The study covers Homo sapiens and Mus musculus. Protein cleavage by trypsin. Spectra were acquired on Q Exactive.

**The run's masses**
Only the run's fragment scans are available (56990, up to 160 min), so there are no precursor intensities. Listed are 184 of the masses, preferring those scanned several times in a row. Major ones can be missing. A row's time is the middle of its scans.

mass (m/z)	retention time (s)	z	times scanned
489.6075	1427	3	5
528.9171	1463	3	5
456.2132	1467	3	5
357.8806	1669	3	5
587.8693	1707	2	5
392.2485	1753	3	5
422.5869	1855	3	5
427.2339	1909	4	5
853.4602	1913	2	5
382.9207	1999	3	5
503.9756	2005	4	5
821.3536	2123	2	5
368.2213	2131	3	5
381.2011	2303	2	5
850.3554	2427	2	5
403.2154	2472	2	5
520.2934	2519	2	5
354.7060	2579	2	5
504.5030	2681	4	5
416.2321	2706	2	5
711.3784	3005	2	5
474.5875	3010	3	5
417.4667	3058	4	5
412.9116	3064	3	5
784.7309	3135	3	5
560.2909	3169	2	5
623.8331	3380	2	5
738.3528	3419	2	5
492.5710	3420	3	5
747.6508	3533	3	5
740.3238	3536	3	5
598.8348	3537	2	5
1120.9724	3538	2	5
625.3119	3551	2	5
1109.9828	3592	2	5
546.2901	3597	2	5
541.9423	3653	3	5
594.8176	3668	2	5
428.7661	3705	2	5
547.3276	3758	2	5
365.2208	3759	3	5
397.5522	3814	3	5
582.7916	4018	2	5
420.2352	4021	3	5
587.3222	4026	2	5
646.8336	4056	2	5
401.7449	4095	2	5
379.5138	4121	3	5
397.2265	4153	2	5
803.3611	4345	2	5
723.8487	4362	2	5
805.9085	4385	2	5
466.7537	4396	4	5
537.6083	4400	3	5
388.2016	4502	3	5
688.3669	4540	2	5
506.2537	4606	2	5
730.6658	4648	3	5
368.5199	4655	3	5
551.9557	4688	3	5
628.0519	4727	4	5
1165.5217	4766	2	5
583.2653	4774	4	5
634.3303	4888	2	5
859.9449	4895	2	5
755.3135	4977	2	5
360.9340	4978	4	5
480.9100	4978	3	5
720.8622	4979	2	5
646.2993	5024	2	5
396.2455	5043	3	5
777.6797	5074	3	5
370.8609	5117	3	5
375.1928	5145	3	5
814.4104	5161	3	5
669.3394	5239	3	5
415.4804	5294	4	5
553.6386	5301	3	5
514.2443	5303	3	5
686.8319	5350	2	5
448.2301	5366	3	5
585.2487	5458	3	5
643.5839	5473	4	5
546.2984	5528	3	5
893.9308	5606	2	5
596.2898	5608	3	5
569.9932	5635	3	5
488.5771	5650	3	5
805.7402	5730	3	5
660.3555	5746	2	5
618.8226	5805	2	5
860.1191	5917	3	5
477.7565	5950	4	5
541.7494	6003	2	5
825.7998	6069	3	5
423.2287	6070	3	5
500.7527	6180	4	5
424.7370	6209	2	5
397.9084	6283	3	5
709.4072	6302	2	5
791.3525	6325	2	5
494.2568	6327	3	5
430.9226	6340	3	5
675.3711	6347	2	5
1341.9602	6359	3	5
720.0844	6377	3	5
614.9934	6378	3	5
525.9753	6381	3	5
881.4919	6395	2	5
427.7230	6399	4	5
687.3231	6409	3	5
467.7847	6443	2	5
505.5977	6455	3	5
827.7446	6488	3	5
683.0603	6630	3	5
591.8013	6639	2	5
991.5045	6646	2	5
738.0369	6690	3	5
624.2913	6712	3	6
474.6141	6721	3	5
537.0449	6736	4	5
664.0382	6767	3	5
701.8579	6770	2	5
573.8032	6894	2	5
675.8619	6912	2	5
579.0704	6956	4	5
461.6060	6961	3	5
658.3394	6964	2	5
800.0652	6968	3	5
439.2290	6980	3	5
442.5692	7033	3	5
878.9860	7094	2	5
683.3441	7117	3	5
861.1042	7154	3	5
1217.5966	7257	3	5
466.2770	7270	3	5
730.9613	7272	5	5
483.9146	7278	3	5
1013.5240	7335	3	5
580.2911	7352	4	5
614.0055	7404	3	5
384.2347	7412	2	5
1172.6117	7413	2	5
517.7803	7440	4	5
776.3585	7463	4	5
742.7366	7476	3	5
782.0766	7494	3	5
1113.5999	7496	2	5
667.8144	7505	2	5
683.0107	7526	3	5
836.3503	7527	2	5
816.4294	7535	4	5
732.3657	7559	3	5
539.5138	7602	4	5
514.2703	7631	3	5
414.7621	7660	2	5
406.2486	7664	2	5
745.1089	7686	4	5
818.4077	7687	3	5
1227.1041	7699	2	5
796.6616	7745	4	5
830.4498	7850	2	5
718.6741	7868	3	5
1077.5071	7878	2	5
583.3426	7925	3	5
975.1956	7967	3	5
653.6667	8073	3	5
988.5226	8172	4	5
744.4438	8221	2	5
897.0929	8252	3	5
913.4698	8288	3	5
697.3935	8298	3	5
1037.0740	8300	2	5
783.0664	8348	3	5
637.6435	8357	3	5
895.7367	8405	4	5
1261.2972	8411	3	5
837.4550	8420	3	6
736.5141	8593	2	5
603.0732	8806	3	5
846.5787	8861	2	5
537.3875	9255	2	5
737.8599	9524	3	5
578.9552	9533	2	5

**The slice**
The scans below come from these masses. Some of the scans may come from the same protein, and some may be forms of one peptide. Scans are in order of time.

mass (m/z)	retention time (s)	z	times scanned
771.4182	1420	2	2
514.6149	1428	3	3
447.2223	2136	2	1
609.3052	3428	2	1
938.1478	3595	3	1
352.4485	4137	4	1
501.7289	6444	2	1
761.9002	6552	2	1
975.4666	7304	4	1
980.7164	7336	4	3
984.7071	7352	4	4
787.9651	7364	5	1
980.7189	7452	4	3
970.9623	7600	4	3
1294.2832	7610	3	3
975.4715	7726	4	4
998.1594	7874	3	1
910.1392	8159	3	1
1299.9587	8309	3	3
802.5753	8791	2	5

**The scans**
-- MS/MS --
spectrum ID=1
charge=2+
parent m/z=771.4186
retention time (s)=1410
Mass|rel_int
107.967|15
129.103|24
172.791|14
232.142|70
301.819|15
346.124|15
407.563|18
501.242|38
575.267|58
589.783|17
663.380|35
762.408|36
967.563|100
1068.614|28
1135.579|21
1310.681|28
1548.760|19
Ions assigned: 232.142 [y2 +GR], 501.242 [y5 +PGD], 967.563 [y9], 1068.614 [y10 +T], 663.380 [y12²⁺ +EK], 346.124 [b3 +SEE], 575.267 [b5 +KT], 1310.681 [b12], 762.408 [p-H2O²⁺]
Candidates:
  SEEKTPIKKPGDGR, 90%
Protein: Double-stranded RNA-binding protein Staufen homolog 1 (STAU1, O95793)

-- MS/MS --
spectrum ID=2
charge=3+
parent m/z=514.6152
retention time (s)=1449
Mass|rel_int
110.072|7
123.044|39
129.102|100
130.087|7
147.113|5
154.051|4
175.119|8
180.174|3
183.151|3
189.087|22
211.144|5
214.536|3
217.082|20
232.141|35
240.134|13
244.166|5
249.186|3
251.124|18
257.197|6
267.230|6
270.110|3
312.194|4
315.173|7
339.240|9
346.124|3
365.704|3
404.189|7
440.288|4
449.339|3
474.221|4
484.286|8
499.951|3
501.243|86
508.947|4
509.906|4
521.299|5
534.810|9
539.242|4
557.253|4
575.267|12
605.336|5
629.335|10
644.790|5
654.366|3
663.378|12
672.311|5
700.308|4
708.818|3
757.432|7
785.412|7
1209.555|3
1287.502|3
Same neutral mass as scan 1, in a different charge state. The peaks in common include that scan's b3, b5, y2, y5 and y12²⁺.
Ions assigned: 175.119 [y1 +R], 232.141 [y2 +G], 404.189 [y4 +GD], 501.243 [y5 +P], 251.124 [y5²⁺], 629.335 [y6 +K], 315.173 [y6²⁺], 757.432 [y7 +K], 484.286 [y9²⁺ +PI], 534.810 [y10²⁺ +T], 663.378 [y12²⁺ +EK], 217.082 [b2 +SE], 346.124 [b3 +E], 474.221 [b4 +K], 575.267 [b5 +T], 672.311 [b6 +P], 785.412 [b7 +I], 521.299 [b9²⁺ +KK], 654.366 [y12-H2O²⁺], 557.253 [b5-H2O], 189.087 [a2], 508.947 [p-NH3³⁺], 183.151 [int. PI-CO], 211.144 [int. PI], 257.197 [int. KK], 270.110 [int. PGD], 312.194 [int. TPI], 339.240 [int. PIK], 440.288 [int. KTPI]
Candidates:
  SEEKTPIKKPGDGR, 99%
Protein: Double-stranded RNA-binding protein Staufen homolog 1 (STAU1, O95793)

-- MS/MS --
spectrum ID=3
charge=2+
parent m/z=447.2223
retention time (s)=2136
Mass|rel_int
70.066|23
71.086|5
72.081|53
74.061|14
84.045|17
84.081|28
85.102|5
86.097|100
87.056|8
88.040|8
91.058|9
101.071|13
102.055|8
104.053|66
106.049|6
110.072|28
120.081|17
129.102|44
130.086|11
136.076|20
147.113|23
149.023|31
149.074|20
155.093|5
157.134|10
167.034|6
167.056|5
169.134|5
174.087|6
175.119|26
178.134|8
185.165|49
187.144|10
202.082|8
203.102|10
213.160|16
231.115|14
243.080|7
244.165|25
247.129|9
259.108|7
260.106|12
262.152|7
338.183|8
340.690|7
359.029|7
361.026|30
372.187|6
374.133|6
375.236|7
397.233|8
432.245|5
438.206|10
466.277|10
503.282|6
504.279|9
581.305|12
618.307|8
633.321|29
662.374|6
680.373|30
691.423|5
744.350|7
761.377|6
Ions assigned: 147.113 [y1 +K], 244.165 [y2 +P], 432.245 [y4 +ST], 503.282 [y5 +A], 618.307 [y6 +D], 129.102 [y1-H2O], 130.086 [y1-NH3], 259.108 [b2-NH3], 374.133 [b3-NH3], 101.071 [a1], 70.066 [imm(P)], 74.061 [imm(T)], 84.045 [imm(Q-NH3)], 84.081 [imm(K-NH3)], 88.040 [imm(D)], 120.081 [imm(F)]
Candidates:
  QFDASTPK, 90%
Protein: DNA excision repair protein ERCC-6-like (ERCC6L, Q2NKX8)
Apparently also in the isolation window: MQEESLR [z=2] - 175.119 [y1], 260.106 [b2], 375.236 [y3], 504.279 [y4], 633.321 [y5], 761.377 [y6]

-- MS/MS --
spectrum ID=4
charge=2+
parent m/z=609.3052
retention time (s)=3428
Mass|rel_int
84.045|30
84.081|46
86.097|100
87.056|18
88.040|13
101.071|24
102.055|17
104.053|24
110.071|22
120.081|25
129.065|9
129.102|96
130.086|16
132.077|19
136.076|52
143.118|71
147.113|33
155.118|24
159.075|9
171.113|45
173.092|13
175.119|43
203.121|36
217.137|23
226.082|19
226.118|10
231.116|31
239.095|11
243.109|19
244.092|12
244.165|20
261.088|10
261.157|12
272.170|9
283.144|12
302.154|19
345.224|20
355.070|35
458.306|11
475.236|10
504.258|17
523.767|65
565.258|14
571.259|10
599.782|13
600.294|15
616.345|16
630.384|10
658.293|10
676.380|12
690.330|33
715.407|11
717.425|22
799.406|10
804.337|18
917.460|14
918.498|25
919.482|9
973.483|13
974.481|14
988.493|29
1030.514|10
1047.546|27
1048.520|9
Ions assigned: 175.119 [y1 +R], 616.345 [y5], 715.407 [y6 +V], 261.088 [b2 +ME], 600.294 [p-H2O²⁺], 84.045 [imm(E-H2O)], 86.097 [imm(L/I)], 87.056 [imm(N)], 101.071 [imm(Q)], 102.055 [imm(E)], 104.053 [imm(M)]
Candidates:
  MENQVLQEAR, 25%
  another sequence or form, 75%
Protein: Brefeldin A-inhibited guanine nucleotide-exchange protein 2 (ARFGEF2, Q9Y6D5), if the peptide is right

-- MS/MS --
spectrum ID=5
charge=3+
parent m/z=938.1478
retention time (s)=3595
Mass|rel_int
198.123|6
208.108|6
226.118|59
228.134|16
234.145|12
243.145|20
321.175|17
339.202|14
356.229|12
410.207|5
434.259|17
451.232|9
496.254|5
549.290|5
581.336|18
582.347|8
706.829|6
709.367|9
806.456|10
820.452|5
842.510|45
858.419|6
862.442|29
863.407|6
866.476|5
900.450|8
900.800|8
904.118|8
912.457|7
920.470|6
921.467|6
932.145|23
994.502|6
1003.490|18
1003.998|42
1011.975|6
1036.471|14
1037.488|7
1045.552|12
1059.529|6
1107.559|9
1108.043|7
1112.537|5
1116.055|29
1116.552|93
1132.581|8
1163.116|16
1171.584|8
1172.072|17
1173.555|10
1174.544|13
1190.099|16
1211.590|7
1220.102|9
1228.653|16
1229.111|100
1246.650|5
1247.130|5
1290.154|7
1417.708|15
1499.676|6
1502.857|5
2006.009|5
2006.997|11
Ions assigned: 234.145 [y2 +SK], 321.175 [y3 +S], 434.259 [y4 +I], 549.290 [y5 +D], 1037.488 [y9], 1174.544 [y10 +H], 706.829 [y12²⁺ +TH], 1499.676 [y13 +S], 863.407 [y15²⁺ +LL], 2006.997 [y18 +PSP], 1003.998 [y18²⁺], 1116.552 [y20²⁺ +PQ], 1229.111 [y22²⁺ +PQ], 862.442 [y23³⁺ +K], 900.450 [y24³⁺ +N], 228.134 [b2 +LN], 356.229 [b3 +K], 581.336 [b5 +PQ], 806.456 [b7 +PQ], 2006.009 [b18], 1132.581 [b20²⁺ +EE], 1190.099 [b21²⁺ +D], 1246.650 [b22²⁺ +I], 1290.154 [b23²⁺ +S], 1107.559 [y20-H2O²⁺], 1108.043 [y20-NH3²⁺], 1171.584 [y21-H2O²⁺], 1172.072 [y21-NH3²⁺], 1220.102 [y22-H2O²⁺], 339.202 [b3-NH3], 994.502 [b18-H2O²⁺], 1059.529 [b19-NH3²⁺], 932.145 [p-H2O³⁺], 198.123 [int. PQ-CO], 226.118 [int. PQ], 243.145 [int. NK], 410.207 [int. PQPS], 451.232 [int. PQPQ]
Candidates:
  LNKPQPQPSPLLSTHHTQ(+0.98)EEDISSK, 65%
  another sequence or form, 35%
Protein: DNA excision repair protein ERCC-6-like (ERCC6L, Q2NKX8), if the peptide is right

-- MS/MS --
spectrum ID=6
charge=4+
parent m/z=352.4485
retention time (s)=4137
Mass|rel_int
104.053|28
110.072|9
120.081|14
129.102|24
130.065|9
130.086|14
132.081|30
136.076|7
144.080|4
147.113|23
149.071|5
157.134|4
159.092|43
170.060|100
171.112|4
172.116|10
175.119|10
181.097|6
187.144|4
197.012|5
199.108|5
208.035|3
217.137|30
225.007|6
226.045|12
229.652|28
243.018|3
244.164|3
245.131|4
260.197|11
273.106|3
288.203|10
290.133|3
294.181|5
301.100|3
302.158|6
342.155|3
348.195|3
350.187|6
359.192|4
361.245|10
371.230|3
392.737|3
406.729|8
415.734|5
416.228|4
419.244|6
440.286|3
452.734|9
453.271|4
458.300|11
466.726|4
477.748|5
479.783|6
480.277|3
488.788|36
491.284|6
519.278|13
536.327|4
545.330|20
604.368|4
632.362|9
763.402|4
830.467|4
Ions assigned: 147.113 [y1 +K], 260.197 [y2 +L], 361.245 [y3 +T], 458.300 [y4 +P], 229.652 [y4²⁺], 453.271 [y8²⁺], 488.788 [y9²⁺ +A], 545.330 [y10²⁺ +L], 129.102 [y1-H2O], 130.086 [y1-NH3], 440.286 [y4-H2O], 479.783 [y9-H2O²⁺], 480.277 [y9-NH3²⁺], 536.327 [y10-H2O²⁺], 290.133 [a2], 348.195 [p-NH3⁴⁺], 104.053 [imm(M)], 110.072 [imm(H)], 159.092 [imm(W)]
Candidates:
  WMLAGRPHPTLK, 99%
Protein: Acetyl-CoA carboxylase 2 (ACACB, O00763)

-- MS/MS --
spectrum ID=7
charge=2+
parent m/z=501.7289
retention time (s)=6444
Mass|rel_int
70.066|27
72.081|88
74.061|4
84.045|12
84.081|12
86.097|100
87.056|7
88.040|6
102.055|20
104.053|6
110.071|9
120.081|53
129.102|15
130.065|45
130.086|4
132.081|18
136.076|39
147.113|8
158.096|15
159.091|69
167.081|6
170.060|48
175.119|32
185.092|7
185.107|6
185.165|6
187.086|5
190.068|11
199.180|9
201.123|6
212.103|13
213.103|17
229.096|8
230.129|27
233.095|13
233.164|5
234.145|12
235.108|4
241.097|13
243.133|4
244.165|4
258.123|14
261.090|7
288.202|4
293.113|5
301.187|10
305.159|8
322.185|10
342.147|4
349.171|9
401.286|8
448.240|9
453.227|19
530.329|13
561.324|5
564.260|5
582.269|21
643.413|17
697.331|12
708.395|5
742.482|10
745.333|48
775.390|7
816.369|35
Ions assigned: 175.119 [y1 +R], 322.185 [y2 +F], 453.227 [y3 +M], 582.269 [y4 +E], 745.333 [y5 +Y], 816.369 [y6 +A], 258.123 [b2 +WA], 305.159 [y2-NH3], 564.260 [y4-H2O], 230.129 [a2], 84.045 [imm(E-H2O)], 102.055 [imm(E)], 104.053 [imm(M)], 120.081 [imm(F)], 136.076 [imm(Y)], 159.091 [imm(W)]
Candidates:
  WAYEMFR, 99%
Protein: Acetyl-CoA carboxylase 2 (ACACB, O00763)

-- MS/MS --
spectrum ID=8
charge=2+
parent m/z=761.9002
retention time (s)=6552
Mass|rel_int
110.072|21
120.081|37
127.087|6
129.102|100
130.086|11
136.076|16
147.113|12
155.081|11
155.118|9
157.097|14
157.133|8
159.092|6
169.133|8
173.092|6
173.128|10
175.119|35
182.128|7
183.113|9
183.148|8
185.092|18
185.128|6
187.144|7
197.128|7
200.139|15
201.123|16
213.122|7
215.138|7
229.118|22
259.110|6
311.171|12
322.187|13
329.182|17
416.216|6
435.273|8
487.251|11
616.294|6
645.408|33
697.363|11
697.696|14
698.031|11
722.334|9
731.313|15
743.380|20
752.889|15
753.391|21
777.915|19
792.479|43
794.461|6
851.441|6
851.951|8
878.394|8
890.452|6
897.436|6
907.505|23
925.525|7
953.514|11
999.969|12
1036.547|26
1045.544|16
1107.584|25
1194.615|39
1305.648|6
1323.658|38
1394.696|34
Ions assigned: 175.119 [y1 +R], 322.187 [y2 +F], 435.273 [y3 +L], 645.408 [y5 +PI], 792.479 [y6 +F], 907.505 [y7 +D], 1036.547 [y8 +E], 1107.584 [y9 +A], 1194.615 [y10 +S], 1323.658 [y11 +E], 1394.696 [y12 +A], 200.139 [b2 +KA], 329.182 [b3 +E], 416.216 [b4 +S], 487.251 [b5 +A], 616.294 [b6 +E], 878.394 [b8 +DF], 1305.648 [y11-H2O], 182.128 [b2-H2O], 183.113 [b2-NH3], 311.171 [b3-H2O], 752.889 [p-H2O²⁺], 753.391 [p-NH3²⁺], 120.081 [imm(F)]
Candidates:
  KAESAEDFPILFR, 99%
Protein: Acetyl-CoA carboxylase 2 (ACACB, O00763)

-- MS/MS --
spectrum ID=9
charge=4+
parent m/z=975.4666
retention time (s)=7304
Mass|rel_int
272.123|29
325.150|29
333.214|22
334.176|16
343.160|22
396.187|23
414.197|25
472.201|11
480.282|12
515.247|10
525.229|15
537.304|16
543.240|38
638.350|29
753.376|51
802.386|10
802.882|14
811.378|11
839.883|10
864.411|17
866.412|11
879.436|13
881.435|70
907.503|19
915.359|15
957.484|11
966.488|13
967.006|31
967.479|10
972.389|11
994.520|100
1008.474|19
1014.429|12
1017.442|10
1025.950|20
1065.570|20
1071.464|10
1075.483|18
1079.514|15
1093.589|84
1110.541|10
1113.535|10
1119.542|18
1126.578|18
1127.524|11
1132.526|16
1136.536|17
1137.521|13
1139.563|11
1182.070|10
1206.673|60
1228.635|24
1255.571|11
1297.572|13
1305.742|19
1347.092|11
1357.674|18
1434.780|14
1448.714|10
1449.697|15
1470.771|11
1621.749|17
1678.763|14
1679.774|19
Ions assigned: 333.214 [y3 +SVK], 480.282 [y4 +F], 537.304 [y5 +G], 638.350 [y6 +T], 753.376 [y7 +D], 881.435 [y8 +Q], 994.520 [y9 +I], 1093.589 [y10 +V], 1206.673 [y11 +I], 1305.742 [y12 +V], 1434.780 [y13 +E], 1139.563 [y22²⁺], 1119.542 [y32³⁺], 272.123 [b3 +EAA], 343.160 [b4 +A], 414.197 [b5 +A], 543.240 [b6 +E], 1136.536 [b11], 1621.749 [b16], 811.378 [b16²⁺], 1678.763 [b17 +G], 839.883 [b17²⁺], 1297.572 [b26²⁺], 1347.092 [b27²⁺ +V], 864.411 [y8-NH3], 325.150 [b4-H2O], 396.187 [b5-H2O], 525.229 [b6-H2O], 515.247 [a6], 334.176 [int. FSV], 1679.774 [b17 iso1]
Candidates:
  EAAAAEPPRENGLDEAGPGDETTGQ(+0.98)EVIVIQDTGFSVK, 55%
  EAAAAEPPRENGLDEAGPGDETTGQEVIVIQDTGFSVK with an M+1 precursor, 10%
  EAAAAEPPREN(+0.98)GLDEAGPGDETTGQEVIVIQDTGFSVK, 5%
  another sequence or form, 30%
Protein: Clustered mitochondria protein homolog (CLUH, O75153), if the peptide is right

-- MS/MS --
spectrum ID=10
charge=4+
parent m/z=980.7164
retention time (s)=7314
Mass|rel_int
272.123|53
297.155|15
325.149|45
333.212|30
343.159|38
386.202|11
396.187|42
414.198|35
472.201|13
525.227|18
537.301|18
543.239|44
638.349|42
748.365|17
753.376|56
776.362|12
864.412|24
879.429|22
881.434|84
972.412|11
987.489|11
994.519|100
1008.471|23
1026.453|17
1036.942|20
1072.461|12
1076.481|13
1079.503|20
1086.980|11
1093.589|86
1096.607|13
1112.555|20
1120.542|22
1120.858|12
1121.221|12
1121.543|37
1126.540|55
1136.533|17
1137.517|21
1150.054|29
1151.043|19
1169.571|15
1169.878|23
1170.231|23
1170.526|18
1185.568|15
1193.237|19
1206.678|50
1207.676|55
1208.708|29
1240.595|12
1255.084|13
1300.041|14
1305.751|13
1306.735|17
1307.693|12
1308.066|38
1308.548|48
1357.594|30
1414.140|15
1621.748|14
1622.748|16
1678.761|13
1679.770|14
Ions assigned: 333.212 [y3 +SVK], 537.301 [y5 +GF], 638.349 [y6 +T], 753.376 [y7 +D], 881.434 [y8 +Q], 994.519 [y9 +I], 1093.589 [y10 +V], 1206.678 [y11 +I], 1305.751 [y12 +V], 1121.543 [y21²⁺], 1150.054 [y22²⁺ +G], 1185.568 [y23²⁺ +A], 1126.540 [y32³⁺], 1193.237 [y34³⁺ +AE], 1240.595 [y36³⁺ +AA], 272.123 [b3 +EAA], 343.159 [b4 +A], 414.198 [b5 +A], 543.239 [b6 +E], 1136.533 [b11], 1621.748 [b16], 1678.761 [b17 +G], 1308.066 [b26²⁺], 1357.594 [b27²⁺ +V], 1414.140 [b28²⁺ +I], 864.412 [y8-NH3], 325.149 [b4-H2O], 396.187 [b5-H2O], 525.227 [b6-H2O], 386.202 [a5], 1207.676 [y11 iso1], 1622.748 [b16 iso1], 1679.770 [b17 iso1]
Candidates:
  EAAAAEPPRENGLDEAGPGDETTGQEVIVIQDTGFSVK + a sodium ion in place of a proton (+21.982 Da) (site open), 40%
  another sequence or form, 60%
Protein: Clustered mitochondria protein homolog (CLUH, O75153), if the peptide is right

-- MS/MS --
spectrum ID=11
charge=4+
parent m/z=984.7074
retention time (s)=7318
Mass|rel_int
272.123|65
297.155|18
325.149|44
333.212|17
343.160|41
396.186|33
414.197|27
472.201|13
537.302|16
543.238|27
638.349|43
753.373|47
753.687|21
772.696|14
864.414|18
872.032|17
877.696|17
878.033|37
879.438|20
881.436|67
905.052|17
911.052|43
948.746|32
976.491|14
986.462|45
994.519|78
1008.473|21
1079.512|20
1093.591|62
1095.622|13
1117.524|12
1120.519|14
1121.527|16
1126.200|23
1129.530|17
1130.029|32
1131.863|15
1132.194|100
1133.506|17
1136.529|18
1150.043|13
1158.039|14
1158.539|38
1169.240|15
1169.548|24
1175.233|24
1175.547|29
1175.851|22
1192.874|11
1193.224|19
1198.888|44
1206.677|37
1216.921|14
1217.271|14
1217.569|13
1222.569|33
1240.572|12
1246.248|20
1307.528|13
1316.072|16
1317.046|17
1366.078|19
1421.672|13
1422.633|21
Ions assigned: 333.212 [y3 +SVK], 537.302 [y5 +GF], 638.349 [y6 +T], 753.373 [y7 +D], 881.436 [y8 +Q], 994.519 [y9 +I], 1093.591 [y10 +V], 1206.677 [y11 +I], 1129.530 [y21²⁺], 1158.039 [y22²⁺ +G], 1131.863 [y32³⁺], 272.123 [b3 +EAA], 343.160 [b4 +A], 414.197 [b5 +A], 543.238 [b6 +E], 1136.529 [b11], 1421.672 [b14 +GLD], 864.414 [y8-NH3], 986.462 [y18-NH3²⁺], 1120.519 [y21-H2O²⁺], 325.149 [b4-H2O], 396.186 [b5-H2O], 1175.547 [b12-H2O], 1307.528 [b26-NH3²⁺], 1130.029 [y21²⁺ iso1], 1158.539 [y22²⁺ iso1]
Candidates:
  EAAAAEPPRENGLDEAGPGDETTGQEVIVIQDTGFSVK with a calcium ion in place of two protons (+37.947 Da); the site is not settled, 40%
  another sequence or form, 60%
Protein: Clustered mitochondria protein homolog (CLUH, O75153), if the peptide is right

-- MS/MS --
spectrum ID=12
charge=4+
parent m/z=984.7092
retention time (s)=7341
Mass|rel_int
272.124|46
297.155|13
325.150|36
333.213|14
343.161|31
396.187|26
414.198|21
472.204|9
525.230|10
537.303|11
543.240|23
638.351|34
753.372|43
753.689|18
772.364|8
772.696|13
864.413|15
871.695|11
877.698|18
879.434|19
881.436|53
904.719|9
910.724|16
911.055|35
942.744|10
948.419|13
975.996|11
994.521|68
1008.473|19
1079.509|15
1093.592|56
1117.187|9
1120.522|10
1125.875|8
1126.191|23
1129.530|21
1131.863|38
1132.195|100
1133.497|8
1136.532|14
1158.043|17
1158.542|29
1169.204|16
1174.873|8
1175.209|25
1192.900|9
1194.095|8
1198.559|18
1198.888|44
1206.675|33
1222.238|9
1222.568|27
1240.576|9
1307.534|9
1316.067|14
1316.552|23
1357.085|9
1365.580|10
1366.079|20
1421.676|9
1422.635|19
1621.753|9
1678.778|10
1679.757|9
Ions assigned: 333.213 [y3 +SVK], 537.303 [y5 +GF], 638.351 [y6 +T], 753.372 [y7 +D], 881.436 [y8 +Q], 994.521 [y9 +I], 1093.592 [y10 +V], 1206.675 [y11 +I], 975.996 [y18²⁺], 1129.530 [y21²⁺ +PGD(+37.95)], 1158.043 [y22²⁺ +G], 1131.863 [y32³⁺], 1174.873 [y33³⁺ +E], 1198.559 [y34³⁺ +A], 1222.238 [y35³⁺ +A], 272.124 [b3 +EAA], 343.161 [b4 +A], 414.198 [b5 +A], 543.240 [b6 +E], 1136.532 [b11], 1421.676 [b14 +GLD], 1621.753 [b16 +EA], 1678.778 [b17 +G], 1365.580 [b27²⁺], 864.413 [y8-NH3], 1120.522 [y21-H2O²⁺], 325.150 [b4-H2O], 396.187 [b5-H2O], 525.230 [b6-H2O], 1307.534 [b26-NH3²⁺], 1132.195 [y32³⁺ iso1], 1158.542 [y22²⁺ iso1], 1175.209 [y33³⁺ iso1], 1198.888 [y34³⁺ iso1], 1222.568 [y35³⁺ iso1], 1366.079 [b27²⁺ iso1]
Candidates:
  EAAAAEPPRENGLDEAGPGDETTGQEVIVIQDTGFSVK and a calcium ion in place of two protons (+37.947 Da), position not fixed by the fragments, 40%
  another sequence or form, 60%
Protein: Clustered mitochondria protein homolog (CLUH, O75153), if the peptide is right

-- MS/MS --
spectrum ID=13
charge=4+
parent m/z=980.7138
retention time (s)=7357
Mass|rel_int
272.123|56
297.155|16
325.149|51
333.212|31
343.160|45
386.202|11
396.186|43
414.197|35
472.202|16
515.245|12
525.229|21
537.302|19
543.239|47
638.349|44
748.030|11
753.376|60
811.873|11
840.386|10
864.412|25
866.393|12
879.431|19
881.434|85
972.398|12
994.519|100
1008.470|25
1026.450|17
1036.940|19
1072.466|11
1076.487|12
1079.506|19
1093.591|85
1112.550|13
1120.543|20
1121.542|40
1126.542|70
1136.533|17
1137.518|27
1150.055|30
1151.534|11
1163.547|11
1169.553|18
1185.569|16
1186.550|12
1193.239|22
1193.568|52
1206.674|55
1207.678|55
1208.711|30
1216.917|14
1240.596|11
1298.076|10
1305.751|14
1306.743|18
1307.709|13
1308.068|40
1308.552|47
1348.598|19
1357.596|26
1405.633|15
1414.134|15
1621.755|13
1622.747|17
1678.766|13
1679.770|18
Ions assigned: 333.212 [y3 +SVK], 537.302 [y5 +GF], 638.349 [y6 +T], 753.376 [y7 +D], 881.434 [y8 +Q], 994.519 [y9 +I], 1093.591 [y10 +V], 1206.674 [y11 +I], 1305.751 [y12 +V], 1121.542 [y21²⁺], 1150.055 [y22²⁺ +G], 1185.569 [y23²⁺ +A], 1126.542 [y32³⁺], 1169.553 [y33³⁺ +E], 1193.239 [y34³⁺ +A], 1216.917 [y35³⁺ +A], 1240.596 [y36³⁺ +A], 272.123 [b3 +EAA], 343.160 [b4 +A], 414.197 [b5 +A], 543.239 [b6 +E], 1136.533 [b11], 1193.568 [b12 +G], 1621.755 [b16], 1678.766 [b17 +G], 1308.068 [b26²⁺], 1357.596 [b27²⁺ +V], 1414.134 [b28²⁺ +I], 864.412 [y8-NH3], 1112.550 [y21-H2O²⁺], 325.149 [b4-H2O], 396.186 [b5-H2O], 525.229 [b6-H2O], 1348.598 [b27-H2O²⁺], 1405.633 [b28-NH3²⁺], 386.202 [a5], 515.245 [a6], 1207.678 [y11 iso1], 1306.743 [y12 iso1], 1622.747 [b16 iso1], 1679.770 [b17 iso1]
Candidates:
  EAAAAEPPRENGLDEAGPGDETTGQEVIVIQDTGFSVK and a sodium ion in place of a proton (+21.982 Da), position not fixed by the fragments, 90%
Protein: Clustered mitochondria protein homolog (CLUH, O75153)

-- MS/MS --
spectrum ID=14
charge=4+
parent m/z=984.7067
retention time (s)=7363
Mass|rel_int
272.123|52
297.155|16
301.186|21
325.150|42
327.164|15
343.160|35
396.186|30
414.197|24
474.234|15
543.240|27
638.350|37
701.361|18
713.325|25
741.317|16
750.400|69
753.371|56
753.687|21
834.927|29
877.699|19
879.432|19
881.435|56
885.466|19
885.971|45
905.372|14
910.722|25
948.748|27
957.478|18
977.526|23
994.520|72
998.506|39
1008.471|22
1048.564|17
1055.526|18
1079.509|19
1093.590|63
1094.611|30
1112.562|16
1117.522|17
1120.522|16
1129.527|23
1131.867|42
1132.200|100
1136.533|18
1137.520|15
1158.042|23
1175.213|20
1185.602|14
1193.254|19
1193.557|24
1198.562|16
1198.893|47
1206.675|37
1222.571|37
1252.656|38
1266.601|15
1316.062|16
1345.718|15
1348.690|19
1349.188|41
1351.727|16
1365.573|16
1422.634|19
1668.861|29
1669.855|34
Ions assigned: 638.350 [y6], 753.371 [y7 +D], 881.435 [y8 +Q], 994.520 [y9 +I], 1093.590 [y10 +V], 1206.675 [y11 +I], 1129.527 [y21²⁺], 1158.042 [y22²⁺ +G], 1131.867 [y32³⁺], 1198.562 [y34³⁺ +AE], 272.123 [b3 +EAA], 343.160 [b4 +A], 414.197 [b5 +A], 543.240 [b6 +E], 1136.533 [b11], 1193.557 [b12 +G], 1365.573 [b27²⁺], 1120.522 [y21-H2O²⁺], 325.150 [b4-H2O], 396.186 [b5-H2O], 1132.200 [y32³⁺ iso1], 1198.893 [y34³⁺ iso1]
Candidates:
  EAAAAEPPRENGLDEAGPGDETTGQEVIVIQDTGFSVK with a calcium ion in place of two protons (+37.947 Da); the site is not settled, 40%
  another sequence or form, 60%
Protein: Clustered mitochondria protein homolog (CLUH, O75153), if the peptide is right

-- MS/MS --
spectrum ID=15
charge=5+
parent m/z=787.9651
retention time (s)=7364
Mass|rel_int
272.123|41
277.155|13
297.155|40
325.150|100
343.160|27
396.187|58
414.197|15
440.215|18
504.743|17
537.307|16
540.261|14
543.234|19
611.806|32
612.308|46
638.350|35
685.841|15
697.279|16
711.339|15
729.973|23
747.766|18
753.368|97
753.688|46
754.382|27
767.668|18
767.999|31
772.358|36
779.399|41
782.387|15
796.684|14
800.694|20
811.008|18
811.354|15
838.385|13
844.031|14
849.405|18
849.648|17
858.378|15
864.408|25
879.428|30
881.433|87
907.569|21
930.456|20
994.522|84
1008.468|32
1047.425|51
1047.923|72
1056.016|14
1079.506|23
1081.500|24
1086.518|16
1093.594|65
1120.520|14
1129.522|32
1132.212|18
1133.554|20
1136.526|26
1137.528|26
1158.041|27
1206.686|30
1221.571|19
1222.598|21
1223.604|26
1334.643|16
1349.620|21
Ions assigned: 537.307 [y5], 638.350 [y6 +T], 753.368 [y7 +D], 881.433 [y8 +Q], 994.522 [y9 +I], 1093.594 [y10 +V], 1206.686 [y11 +I], 930.456 [y17²⁺], 1129.522 [y21²⁺], 1158.041 [y22²⁺ +G], 272.123 [b3 +EAA], 343.160 [b4 +A], 414.197 [b5 +A], 543.234 [b6 +E], 1136.526 [b11], 711.339 [b14²⁺ +GLD], 864.408 [y8-NH3], 1120.520 [y21-H2O²⁺], 325.150 [b4-H2O], 396.187 [b5-H2O], 1137.528 [b11 iso1]
Candidates:
  EAAAAEPPRENGLDEAGPGDETTGQEVIVIQDTGFSVK, carrying a calcium ion in place of two protons (+37.947 Da) at an undetermined site, 40%
  another sequence or form, 60%
Protein: Clustered mitochondria protein homolog (CLUH, O75153), if the peptide is right

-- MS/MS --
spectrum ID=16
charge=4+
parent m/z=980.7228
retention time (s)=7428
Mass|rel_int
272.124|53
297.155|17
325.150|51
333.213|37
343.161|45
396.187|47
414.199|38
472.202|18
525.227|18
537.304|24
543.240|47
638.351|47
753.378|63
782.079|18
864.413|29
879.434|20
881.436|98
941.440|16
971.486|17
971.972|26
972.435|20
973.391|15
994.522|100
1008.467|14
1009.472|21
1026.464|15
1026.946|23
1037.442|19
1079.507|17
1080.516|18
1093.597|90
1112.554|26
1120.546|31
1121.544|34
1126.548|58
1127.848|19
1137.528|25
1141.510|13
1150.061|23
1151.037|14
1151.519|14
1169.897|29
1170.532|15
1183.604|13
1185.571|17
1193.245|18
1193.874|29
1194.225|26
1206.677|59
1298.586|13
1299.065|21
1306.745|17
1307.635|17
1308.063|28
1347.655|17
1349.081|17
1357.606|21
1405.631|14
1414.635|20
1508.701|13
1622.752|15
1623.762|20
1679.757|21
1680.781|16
Ions assigned: 333.213 [y3 +SVK], 537.304 [y5 +GF], 638.351 [y6 +T], 753.378 [y7 +D], 881.436 [y8 +Q], 994.522 [y9 +I], 1093.597 [y10 +V], 1206.677 [y11 +I], 1121.544 [y21²⁺], 1150.061 [y22²⁺ +G], 1185.571 [y23²⁺ +A], 1126.548 [y32³⁺], 1193.245 [y34³⁺ +AE], 272.124 [b3 +EAA], 343.161 [b4 +A], 414.199 [b5 +A], 543.240 [b6 +E], 1308.063 [b26²⁺], 1357.606 [b27²⁺ +V], 864.413 [y8-NH3], 1112.554 [y21-H2O²⁺], 1680.781 [y32-NH3²⁺], 325.150 [b4-H2O], 396.187 [b5-H2O], 525.227 [b6-H2O], 1299.065 [b26-H2O²⁺], 1349.081 [b27-NH3²⁺], 1405.631 [b28-NH3²⁺]
Candidates:
  EAAAAEPPRENGLDEAGPGDETTGQEVIVIQDTGFSVK with a sodium ion in place of a proton (+21.982 Da) (unlocalised), 40%
  another sequence or form, 60%
Protein: Clustered mitochondria protein homolog (CLUH, O75153), if the peptide is right

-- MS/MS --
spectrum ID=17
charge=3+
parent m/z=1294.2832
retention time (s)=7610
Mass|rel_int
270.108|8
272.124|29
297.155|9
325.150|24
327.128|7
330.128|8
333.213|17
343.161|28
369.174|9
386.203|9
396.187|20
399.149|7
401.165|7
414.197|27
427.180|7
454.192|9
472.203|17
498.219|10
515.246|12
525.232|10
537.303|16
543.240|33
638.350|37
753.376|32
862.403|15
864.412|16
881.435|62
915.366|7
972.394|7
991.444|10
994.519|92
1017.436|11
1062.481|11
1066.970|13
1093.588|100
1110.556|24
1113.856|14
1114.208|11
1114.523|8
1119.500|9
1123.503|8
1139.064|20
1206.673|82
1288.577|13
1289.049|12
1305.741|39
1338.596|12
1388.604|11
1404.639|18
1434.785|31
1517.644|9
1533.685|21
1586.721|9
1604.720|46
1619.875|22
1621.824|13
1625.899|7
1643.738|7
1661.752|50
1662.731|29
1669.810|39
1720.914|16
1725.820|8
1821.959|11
Against scan 13, this peptide measures about 39.00 Da lighter. Shared peaks include scan 13's y5, y6, y7, y8, y9, y10, y11 and y12.
Ions assigned: 333.213 [y3 +SVK], 537.303 [y5 +GF], 638.350 [y6 +T], 753.376 [y7 +D], 881.435 [y8 +Q], 994.519 [y9 +I], 1093.588 [y10 +V], 1206.673 [y11 +I], 1305.741 [y12 +V], 1434.785 [y13 +E], 1619.875 [y15 +GQ], 1720.914 [y16 +T], 1821.959 [y17 +T], 1110.556 [y21²⁺], 1139.064 [y22²⁺ +G], 1669.810 [y32²⁺], 272.124 [b3 +EAA], 343.161 [b4 +A], 414.197 [b5 +A], 543.240 [b6 +E], 1119.500 [b11], 1404.639 [b14 +GLD], 1533.685 [b15 +E], 1604.720 [b16 +A], 1661.752 [b17 +G], 864.412 [y8-NH3], 1725.820 [y33-NH3²⁺], 325.150 [b4-H2O], 396.187 [b5-H2O], 525.232 [b6-H2O], 1586.721 [b16-H2O], 1643.738 [b17-H2O], 386.203 [a5], 515.246 [a6], 270.108 [int. PGD], 327.128 [int. GPGD], 369.174 [int. AAEP], 399.149 [int. PGDE]
Candidates:
  EAAAAEPPREN(-17.03)GLDEAGPGDETTGQEVIVIQDTGFSVK, 70%
  another sequence or form, 30%
Protein: Clustered mitochondria protein homolog (CLUH, O75153), if the peptide is right

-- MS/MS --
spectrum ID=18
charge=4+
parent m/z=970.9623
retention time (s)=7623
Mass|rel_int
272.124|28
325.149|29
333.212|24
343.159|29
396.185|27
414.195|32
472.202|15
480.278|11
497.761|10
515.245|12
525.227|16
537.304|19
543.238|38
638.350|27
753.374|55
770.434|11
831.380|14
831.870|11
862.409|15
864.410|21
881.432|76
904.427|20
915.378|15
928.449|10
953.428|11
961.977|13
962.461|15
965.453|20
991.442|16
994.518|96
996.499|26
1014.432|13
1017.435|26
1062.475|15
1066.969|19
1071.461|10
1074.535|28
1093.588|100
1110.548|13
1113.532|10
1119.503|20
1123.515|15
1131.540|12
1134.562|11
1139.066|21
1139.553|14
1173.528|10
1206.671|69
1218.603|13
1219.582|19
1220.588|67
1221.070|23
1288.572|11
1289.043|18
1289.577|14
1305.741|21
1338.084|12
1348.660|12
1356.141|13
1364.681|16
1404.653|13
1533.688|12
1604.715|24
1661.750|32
Compared with scan 13, the neutral mass is about 39.01 Da lighter. Shared peaks include that scan's y5, y6, y7, y8, y9, y10, y11 and y12. Shifted by that mass, divided by the ion's charge: scan 13's b26²⁺ to 1288.572, b27²⁺ to 1338.084, y32³⁺ to 1113.532.
Ions assigned: 333.212 [y3 +SVK], 480.278 [y4 +F], 537.304 [y5 +G], 638.350 [y6 +T], 753.374 [y7 +D], 881.432 [y8 +Q], 994.518 [y9 +I], 497.761 [y9²⁺], 1093.588 [y10 +V], 1206.671 [y11 +I], 1305.741 [y12 +V], 1110.548 [y21²⁺], 1139.066 [y22²⁺ +G], 1113.532 [y32³⁺], 272.124 [b3 +EAA], 343.159 [b4 +A], 414.195 [b5 +A], 543.238 [b6 +E], 1119.503 [b11], 1404.653 [b14 +GLD], 1533.688 [b15 +E], 1604.715 [b16 +A], 1661.750 [b17 +G], 831.380 [b17²⁺], 1288.572 [b26²⁺], 1338.084 [b27²⁺ +V], 864.410 [y8-NH3], 325.149 [b4-H2O], 396.185 [b5-H2O], 525.227 [b6-H2O], 515.245 [a6]
Candidates:
  EAAAAEPPREN(-17.03)GLDEAGPGDETTGQEVIVIQDTGFSVK, 65%
  another sequence or form, 35%
Protein: Clustered mitochondria protein homolog (CLUH, O75153), if the peptide is right

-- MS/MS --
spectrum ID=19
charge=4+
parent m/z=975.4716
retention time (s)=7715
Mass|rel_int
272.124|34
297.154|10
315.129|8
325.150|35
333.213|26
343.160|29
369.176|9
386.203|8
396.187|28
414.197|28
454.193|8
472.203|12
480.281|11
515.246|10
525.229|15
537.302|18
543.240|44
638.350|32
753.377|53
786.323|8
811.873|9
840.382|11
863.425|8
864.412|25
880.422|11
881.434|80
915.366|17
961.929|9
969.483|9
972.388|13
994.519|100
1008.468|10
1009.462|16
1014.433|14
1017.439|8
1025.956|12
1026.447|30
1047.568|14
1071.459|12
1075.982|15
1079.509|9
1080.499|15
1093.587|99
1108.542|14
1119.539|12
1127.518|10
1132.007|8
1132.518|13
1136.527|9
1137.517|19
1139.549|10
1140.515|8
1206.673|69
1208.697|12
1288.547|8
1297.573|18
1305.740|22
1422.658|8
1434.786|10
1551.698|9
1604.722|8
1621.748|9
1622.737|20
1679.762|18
Relative to scan 13, the neutral mass is about 20.97 Da lighter. Shared peaks include that scan's y5, y6, y7, y8, y9, y10, y11 and y12. Moved by the same mass, divided by the ion's charge: scan 13's y32³⁺ to 1119.539.
Ions assigned: 333.213 [y3 +SVK], 480.281 [y4 +F], 537.302 [y5 +G], 638.350 [y6 +T], 753.377 [y7 +D], 881.434 [y8 +Q], 994.519 [y9 +I], 1093.587 [y10 +V], 1206.673 [y11 +I], 1305.740 [y12 +V], 1434.786 [y13 +E], 1119.539 [y32³⁺], 272.124 [b3 +EAA], 343.160 [b4 +A], 414.197 [b5 +A], 543.240 [b6 +E], 1137.517 [b11], 1422.658 [b14 +GLD], 1551.698 [b15 +E], 1622.737 [b16 +A], 811.873 [b16²⁺], 1679.762 [b17 +G], 840.382 [b17²⁺], 863.425 [y8-H2O], 864.412 [y8-NH3], 325.150 [b4-H2O], 396.187 [b5-H2O], 525.229 [b6-H2O], 1604.722 [b16-H2O], 1288.547 [b26-H2O²⁺], 386.203 [a5], 515.246 [a6], 315.129 [int. GQE], 369.176 [int. AAEP]
Candidates:
  EAAAAEPPREN(+0.98)GLDEAGPGDETTGQEVIVIQDTGFSVK, 85%
  another sequence or form, 15%
Protein: Clustered mitochondria protein homolog (CLUH, O75153)

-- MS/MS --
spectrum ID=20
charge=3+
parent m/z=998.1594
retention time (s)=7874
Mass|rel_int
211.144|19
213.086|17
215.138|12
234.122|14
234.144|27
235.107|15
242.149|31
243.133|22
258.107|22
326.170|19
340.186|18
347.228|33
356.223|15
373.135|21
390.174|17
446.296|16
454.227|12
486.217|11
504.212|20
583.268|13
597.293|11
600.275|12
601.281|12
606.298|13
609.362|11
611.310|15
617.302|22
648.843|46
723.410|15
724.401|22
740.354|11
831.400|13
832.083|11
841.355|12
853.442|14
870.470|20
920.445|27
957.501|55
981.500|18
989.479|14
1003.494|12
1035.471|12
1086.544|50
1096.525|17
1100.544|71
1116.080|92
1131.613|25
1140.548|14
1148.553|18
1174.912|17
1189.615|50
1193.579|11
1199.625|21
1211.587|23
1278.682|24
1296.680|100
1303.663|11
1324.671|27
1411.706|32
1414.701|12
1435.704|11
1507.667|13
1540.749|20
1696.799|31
Ions assigned: 234.144 [y2 +SK], 347.228 [y3 +L], 446.296 [y4 +V], 609.362 [y5 +Y], 870.470 [y7 +FN], 957.501 [y8 +S], 1086.544 [y9 +E], 1199.625 [y10 +L], 1296.680 [y11 +P], 648.843 [y11²⁺], 1411.706 [y12 +D], 1540.749 [y13 +E], 601.281 [b5], 1140.548 [b10], 1211.587 [b11 +A], 606.298 [b11²⁺], 1324.671 [b12 +L], 1696.799 [b15 +QED], 215.138 [y4-NH3²⁺], 853.442 [y7-NH3], 213.086 [b2-H2O], 326.170 [b3-H2O], 454.227 [b4-H2O], 583.268 [b5-H2O], 1193.579 [b11-H2O], 597.293 [b11-H2O²⁺], 1435.704 [b13-NH3], 211.144 [int. PL], 235.107 [int. SF], 242.149 [int. LQ], 243.133 [int. LE], 258.107 [int. QE], 340.186 [int. PLE], 373.135 [int. QED], 486.217 [int. LQED]
Candidates:
  ETLQEGPKQEALQEDPLESFNYVLSK, 90%
Protein: DNA excision repair protein ERCC-6-like (ERCC6L, Q2NKX8)

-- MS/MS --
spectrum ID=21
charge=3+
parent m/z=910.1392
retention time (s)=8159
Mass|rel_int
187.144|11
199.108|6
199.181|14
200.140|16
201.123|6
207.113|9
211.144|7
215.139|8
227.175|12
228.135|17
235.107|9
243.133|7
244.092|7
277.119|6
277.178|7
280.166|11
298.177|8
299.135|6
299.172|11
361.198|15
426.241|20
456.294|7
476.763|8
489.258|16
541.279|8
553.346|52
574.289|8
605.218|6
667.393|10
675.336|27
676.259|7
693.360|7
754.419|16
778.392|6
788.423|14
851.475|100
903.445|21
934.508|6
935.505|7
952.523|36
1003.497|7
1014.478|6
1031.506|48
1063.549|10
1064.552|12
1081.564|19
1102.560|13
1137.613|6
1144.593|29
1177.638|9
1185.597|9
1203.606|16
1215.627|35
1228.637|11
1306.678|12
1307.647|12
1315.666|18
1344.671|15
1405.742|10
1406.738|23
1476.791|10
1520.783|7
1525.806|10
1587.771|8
Ions assigned: 456.294 [y4], 553.346 [y5 +P], 277.178 [y5²⁺], 667.393 [y6 +N], 754.419 [y7 +S], 851.475 [y8 +P], 426.241 [y8²⁺], 952.523 [y9 +T], 476.763 [y9²⁺], 1081.564 [y10 +E], 1228.637 [y11 +F], 1315.666 [y12 +S], 1525.806 [y14 +PI], 227.175 [b2 +LL], 1003.497 [b9], 1102.560 [b10 +V], 1203.606 [b11 +T], 934.508 [y9-H2O], 935.505 [y9-NH3], 1063.549 [y10-H2O], 1185.597 [b11-H2O], 199.181 [a2], 199.108 [int. TP], 201.123 [int. VT], 207.113 [int. SF-CO], 211.144 [int. PI], 235.107 [int. SF], 277.119 [int. FE], 280.166 [int. VTP-H2O], 298.177 [int. VTP], 299.135 [int. PSN], 541.279 [int. PWGVT], 574.289 [int. PISFE], 1064.552 [y10-H2O iso1]
Candidates:
  LLYGESPWGVTPISFETPSNPPLAR, 99%
Protein: Acetyl-CoA carboxylase 2 (ACACB, O00763)
Apparently also in the isolation window: MTDQEAIQDLWQWR [z=2] - 361.198 [y2], 489.258 [y3], 675.336 [y4], 676.259 [b6], 788.423 [y5], 903.445 [y6], 1031.506 [y7], 1144.593 [y8], 1215.627 [y9], 1344.671 [y10]

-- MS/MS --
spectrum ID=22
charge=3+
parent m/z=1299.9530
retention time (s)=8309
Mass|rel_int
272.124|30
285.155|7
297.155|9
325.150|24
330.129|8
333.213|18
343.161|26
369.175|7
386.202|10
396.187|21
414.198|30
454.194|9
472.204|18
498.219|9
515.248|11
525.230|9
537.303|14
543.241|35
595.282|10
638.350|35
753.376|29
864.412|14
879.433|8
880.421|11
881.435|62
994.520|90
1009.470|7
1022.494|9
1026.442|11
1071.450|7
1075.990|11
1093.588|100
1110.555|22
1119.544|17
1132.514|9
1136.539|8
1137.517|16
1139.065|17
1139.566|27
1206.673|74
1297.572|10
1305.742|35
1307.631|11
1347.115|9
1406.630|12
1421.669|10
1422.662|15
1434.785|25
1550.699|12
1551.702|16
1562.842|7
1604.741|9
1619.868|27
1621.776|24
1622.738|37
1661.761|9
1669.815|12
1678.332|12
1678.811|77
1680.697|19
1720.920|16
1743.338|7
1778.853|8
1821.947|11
Compared with scan 19, this peptide measures about 1.02 Da lighter. Shared peaks include scan 19's y6, y7, y8, y9, y10, y11, y12 and y13. Shifted by that mass: scan 19's b15 to 1550.699.
Ions assigned: 333.213 [y3 +SVK], 537.303 [y5 +GF], 638.350 [y6 +T], 753.376 [y7 +D], 881.435 [y8 +Q], 994.520 [y9 +I], 1093.588 [y10 +V], 1206.673 [y11 +I], 1305.742 [y12 +V], 1434.785 [y13 +E], 1562.842 [y14 +Q], 1619.868 [y15 +G], 1720.920 [y16 +T], 1821.947 [y17 +T], 1110.555 [y21²⁺], 1139.065 [y22²⁺ +G], 1678.332 [y32²⁺], 272.124 [b3 +EAA], 343.161 [b4 +A], 414.198 [b5 +A], 543.241 [b6 +E], 1022.494 [b10], 1136.539 [b11 +N], 1421.669 [b14 +GLD], 1550.699 [b15 +E], 864.412 [y8-NH3], 1669.815 [y32-NH3²⁺], 325.150 [b4-H2O], 396.187 [b5-H2O], 525.230 [b6-H2O], 386.202 [a5], 515.248 [a6], 285.155 [int. NGL], 369.175 [int. AAEP], 1139.566 [y22²⁺ iso1], 1422.662 [b14 iso1], 1551.702 [b15 iso1]
Candidates:
  EAAAAEPPRENGLDEAGPGDETTGQEVIVIQDTGFSVK, 99%
Protein: Clustered mitochondria protein homolog (CLUH, O75153)

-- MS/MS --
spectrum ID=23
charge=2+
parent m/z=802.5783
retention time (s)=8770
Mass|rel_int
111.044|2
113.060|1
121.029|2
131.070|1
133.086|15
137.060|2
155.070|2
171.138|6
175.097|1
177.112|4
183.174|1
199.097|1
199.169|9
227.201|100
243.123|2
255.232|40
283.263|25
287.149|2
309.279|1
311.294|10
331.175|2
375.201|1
Ions assigned: no assignments
Candidates: not identified

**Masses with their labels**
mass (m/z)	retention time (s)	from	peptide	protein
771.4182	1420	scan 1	SEEKTPIKKPGDGR	STAU1
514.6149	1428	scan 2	SEEKTPIKKPGDGR	STAU1
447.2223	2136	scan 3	QFDASTPK	ERCC6L
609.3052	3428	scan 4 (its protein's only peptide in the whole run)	MENQVLQEAR (only a guess)	ARFGEF2, if the peptide is right (rests on one peptide)
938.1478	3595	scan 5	LNKPQPQPSPLLSTHHTQ(+0.98)EEDISSK (uncertain)	ERCC6L, if the peptide is right
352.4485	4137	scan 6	WMLAGRPHPTLK	ACACB
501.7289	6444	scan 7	WAYEMFR	ACACB
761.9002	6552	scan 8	KAESAEDFPILFR	ACACB
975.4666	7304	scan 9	EAAAAEPPRENGLDEAGPGDETTGQ(+0.98)EVIVIQDTGFSVK (uncertain)	CLUH, if the peptide is right
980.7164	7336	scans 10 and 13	EAAAAEPPRENGLDEAGPGDETTGQEVIVIQDTGFSVK and a sodium ion in place of a proton (+21.982 Da), position not fixed by the fragments	CLUH
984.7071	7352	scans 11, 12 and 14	EAAAAEPPRENGLDEAGPGDETTGQEVIVIQDTGFSVK with a calcium ion in place of two protons (+37.947 Da); the site is not settled (only a guess)	CLUH, if the peptide is right
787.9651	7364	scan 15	EAAAAEPPRENGLDEAGPGDETTGQEVIVIQDTGFSVK and a calcium ion in place of two protons (+37.947 Da), position not fixed by the fragments (only a guess)	CLUH, if the peptide is right
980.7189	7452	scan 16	EAAAAEPPRENGLDEAGPGDETTGQEVIVIQDTGFSVK plus a sodium ion in place of a proton (+21.982 Da), site not determined (only a guess)	CLUH, if the peptide is right
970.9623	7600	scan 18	EAAAAEPPREN(-17.03)GLDEAGPGDETTGQEVIVIQDTGFSVK (uncertain)	CLUH, if the peptide is right
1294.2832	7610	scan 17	EAAAAEPPREN(-17.03)GLDEAGPGDETTGQEVIVIQDTGFSVK (uncertain)	CLUH, if the peptide is right
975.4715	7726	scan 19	EAAAAEPPREN(+0.98)GLDEAGPGDETTGQEVIVIQDTGFSVK	CLUH
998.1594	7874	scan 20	ETLQEGPKQEALQEDPLESFNYVLSK	ERCC6L
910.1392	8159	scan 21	LLYGESPWGVTPISFETPSNPPLAR	ACACB
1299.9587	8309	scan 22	EAAAAEPPRENGLDEAGPGDETTGQEVIVIQDTGFSVK	CLUH
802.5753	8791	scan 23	unknown	-

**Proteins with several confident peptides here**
- Scans 3 and 20: 2 peptides of DNA excision repair protein ERCC-6-like (ERCC6L, Q2NKX8). These scans cover residues 846-871 and 1058-1065 of its 1250 residues. Scan 5 may belong here too.
- Scans 6, 7, 8 and 21: 4 peptides of Acetyl-CoA carboxylase 2 (ACACB, O00763). These scans cover residues 282-288, 466-478, 621-645 and 2047-2058 of its 2458 residues.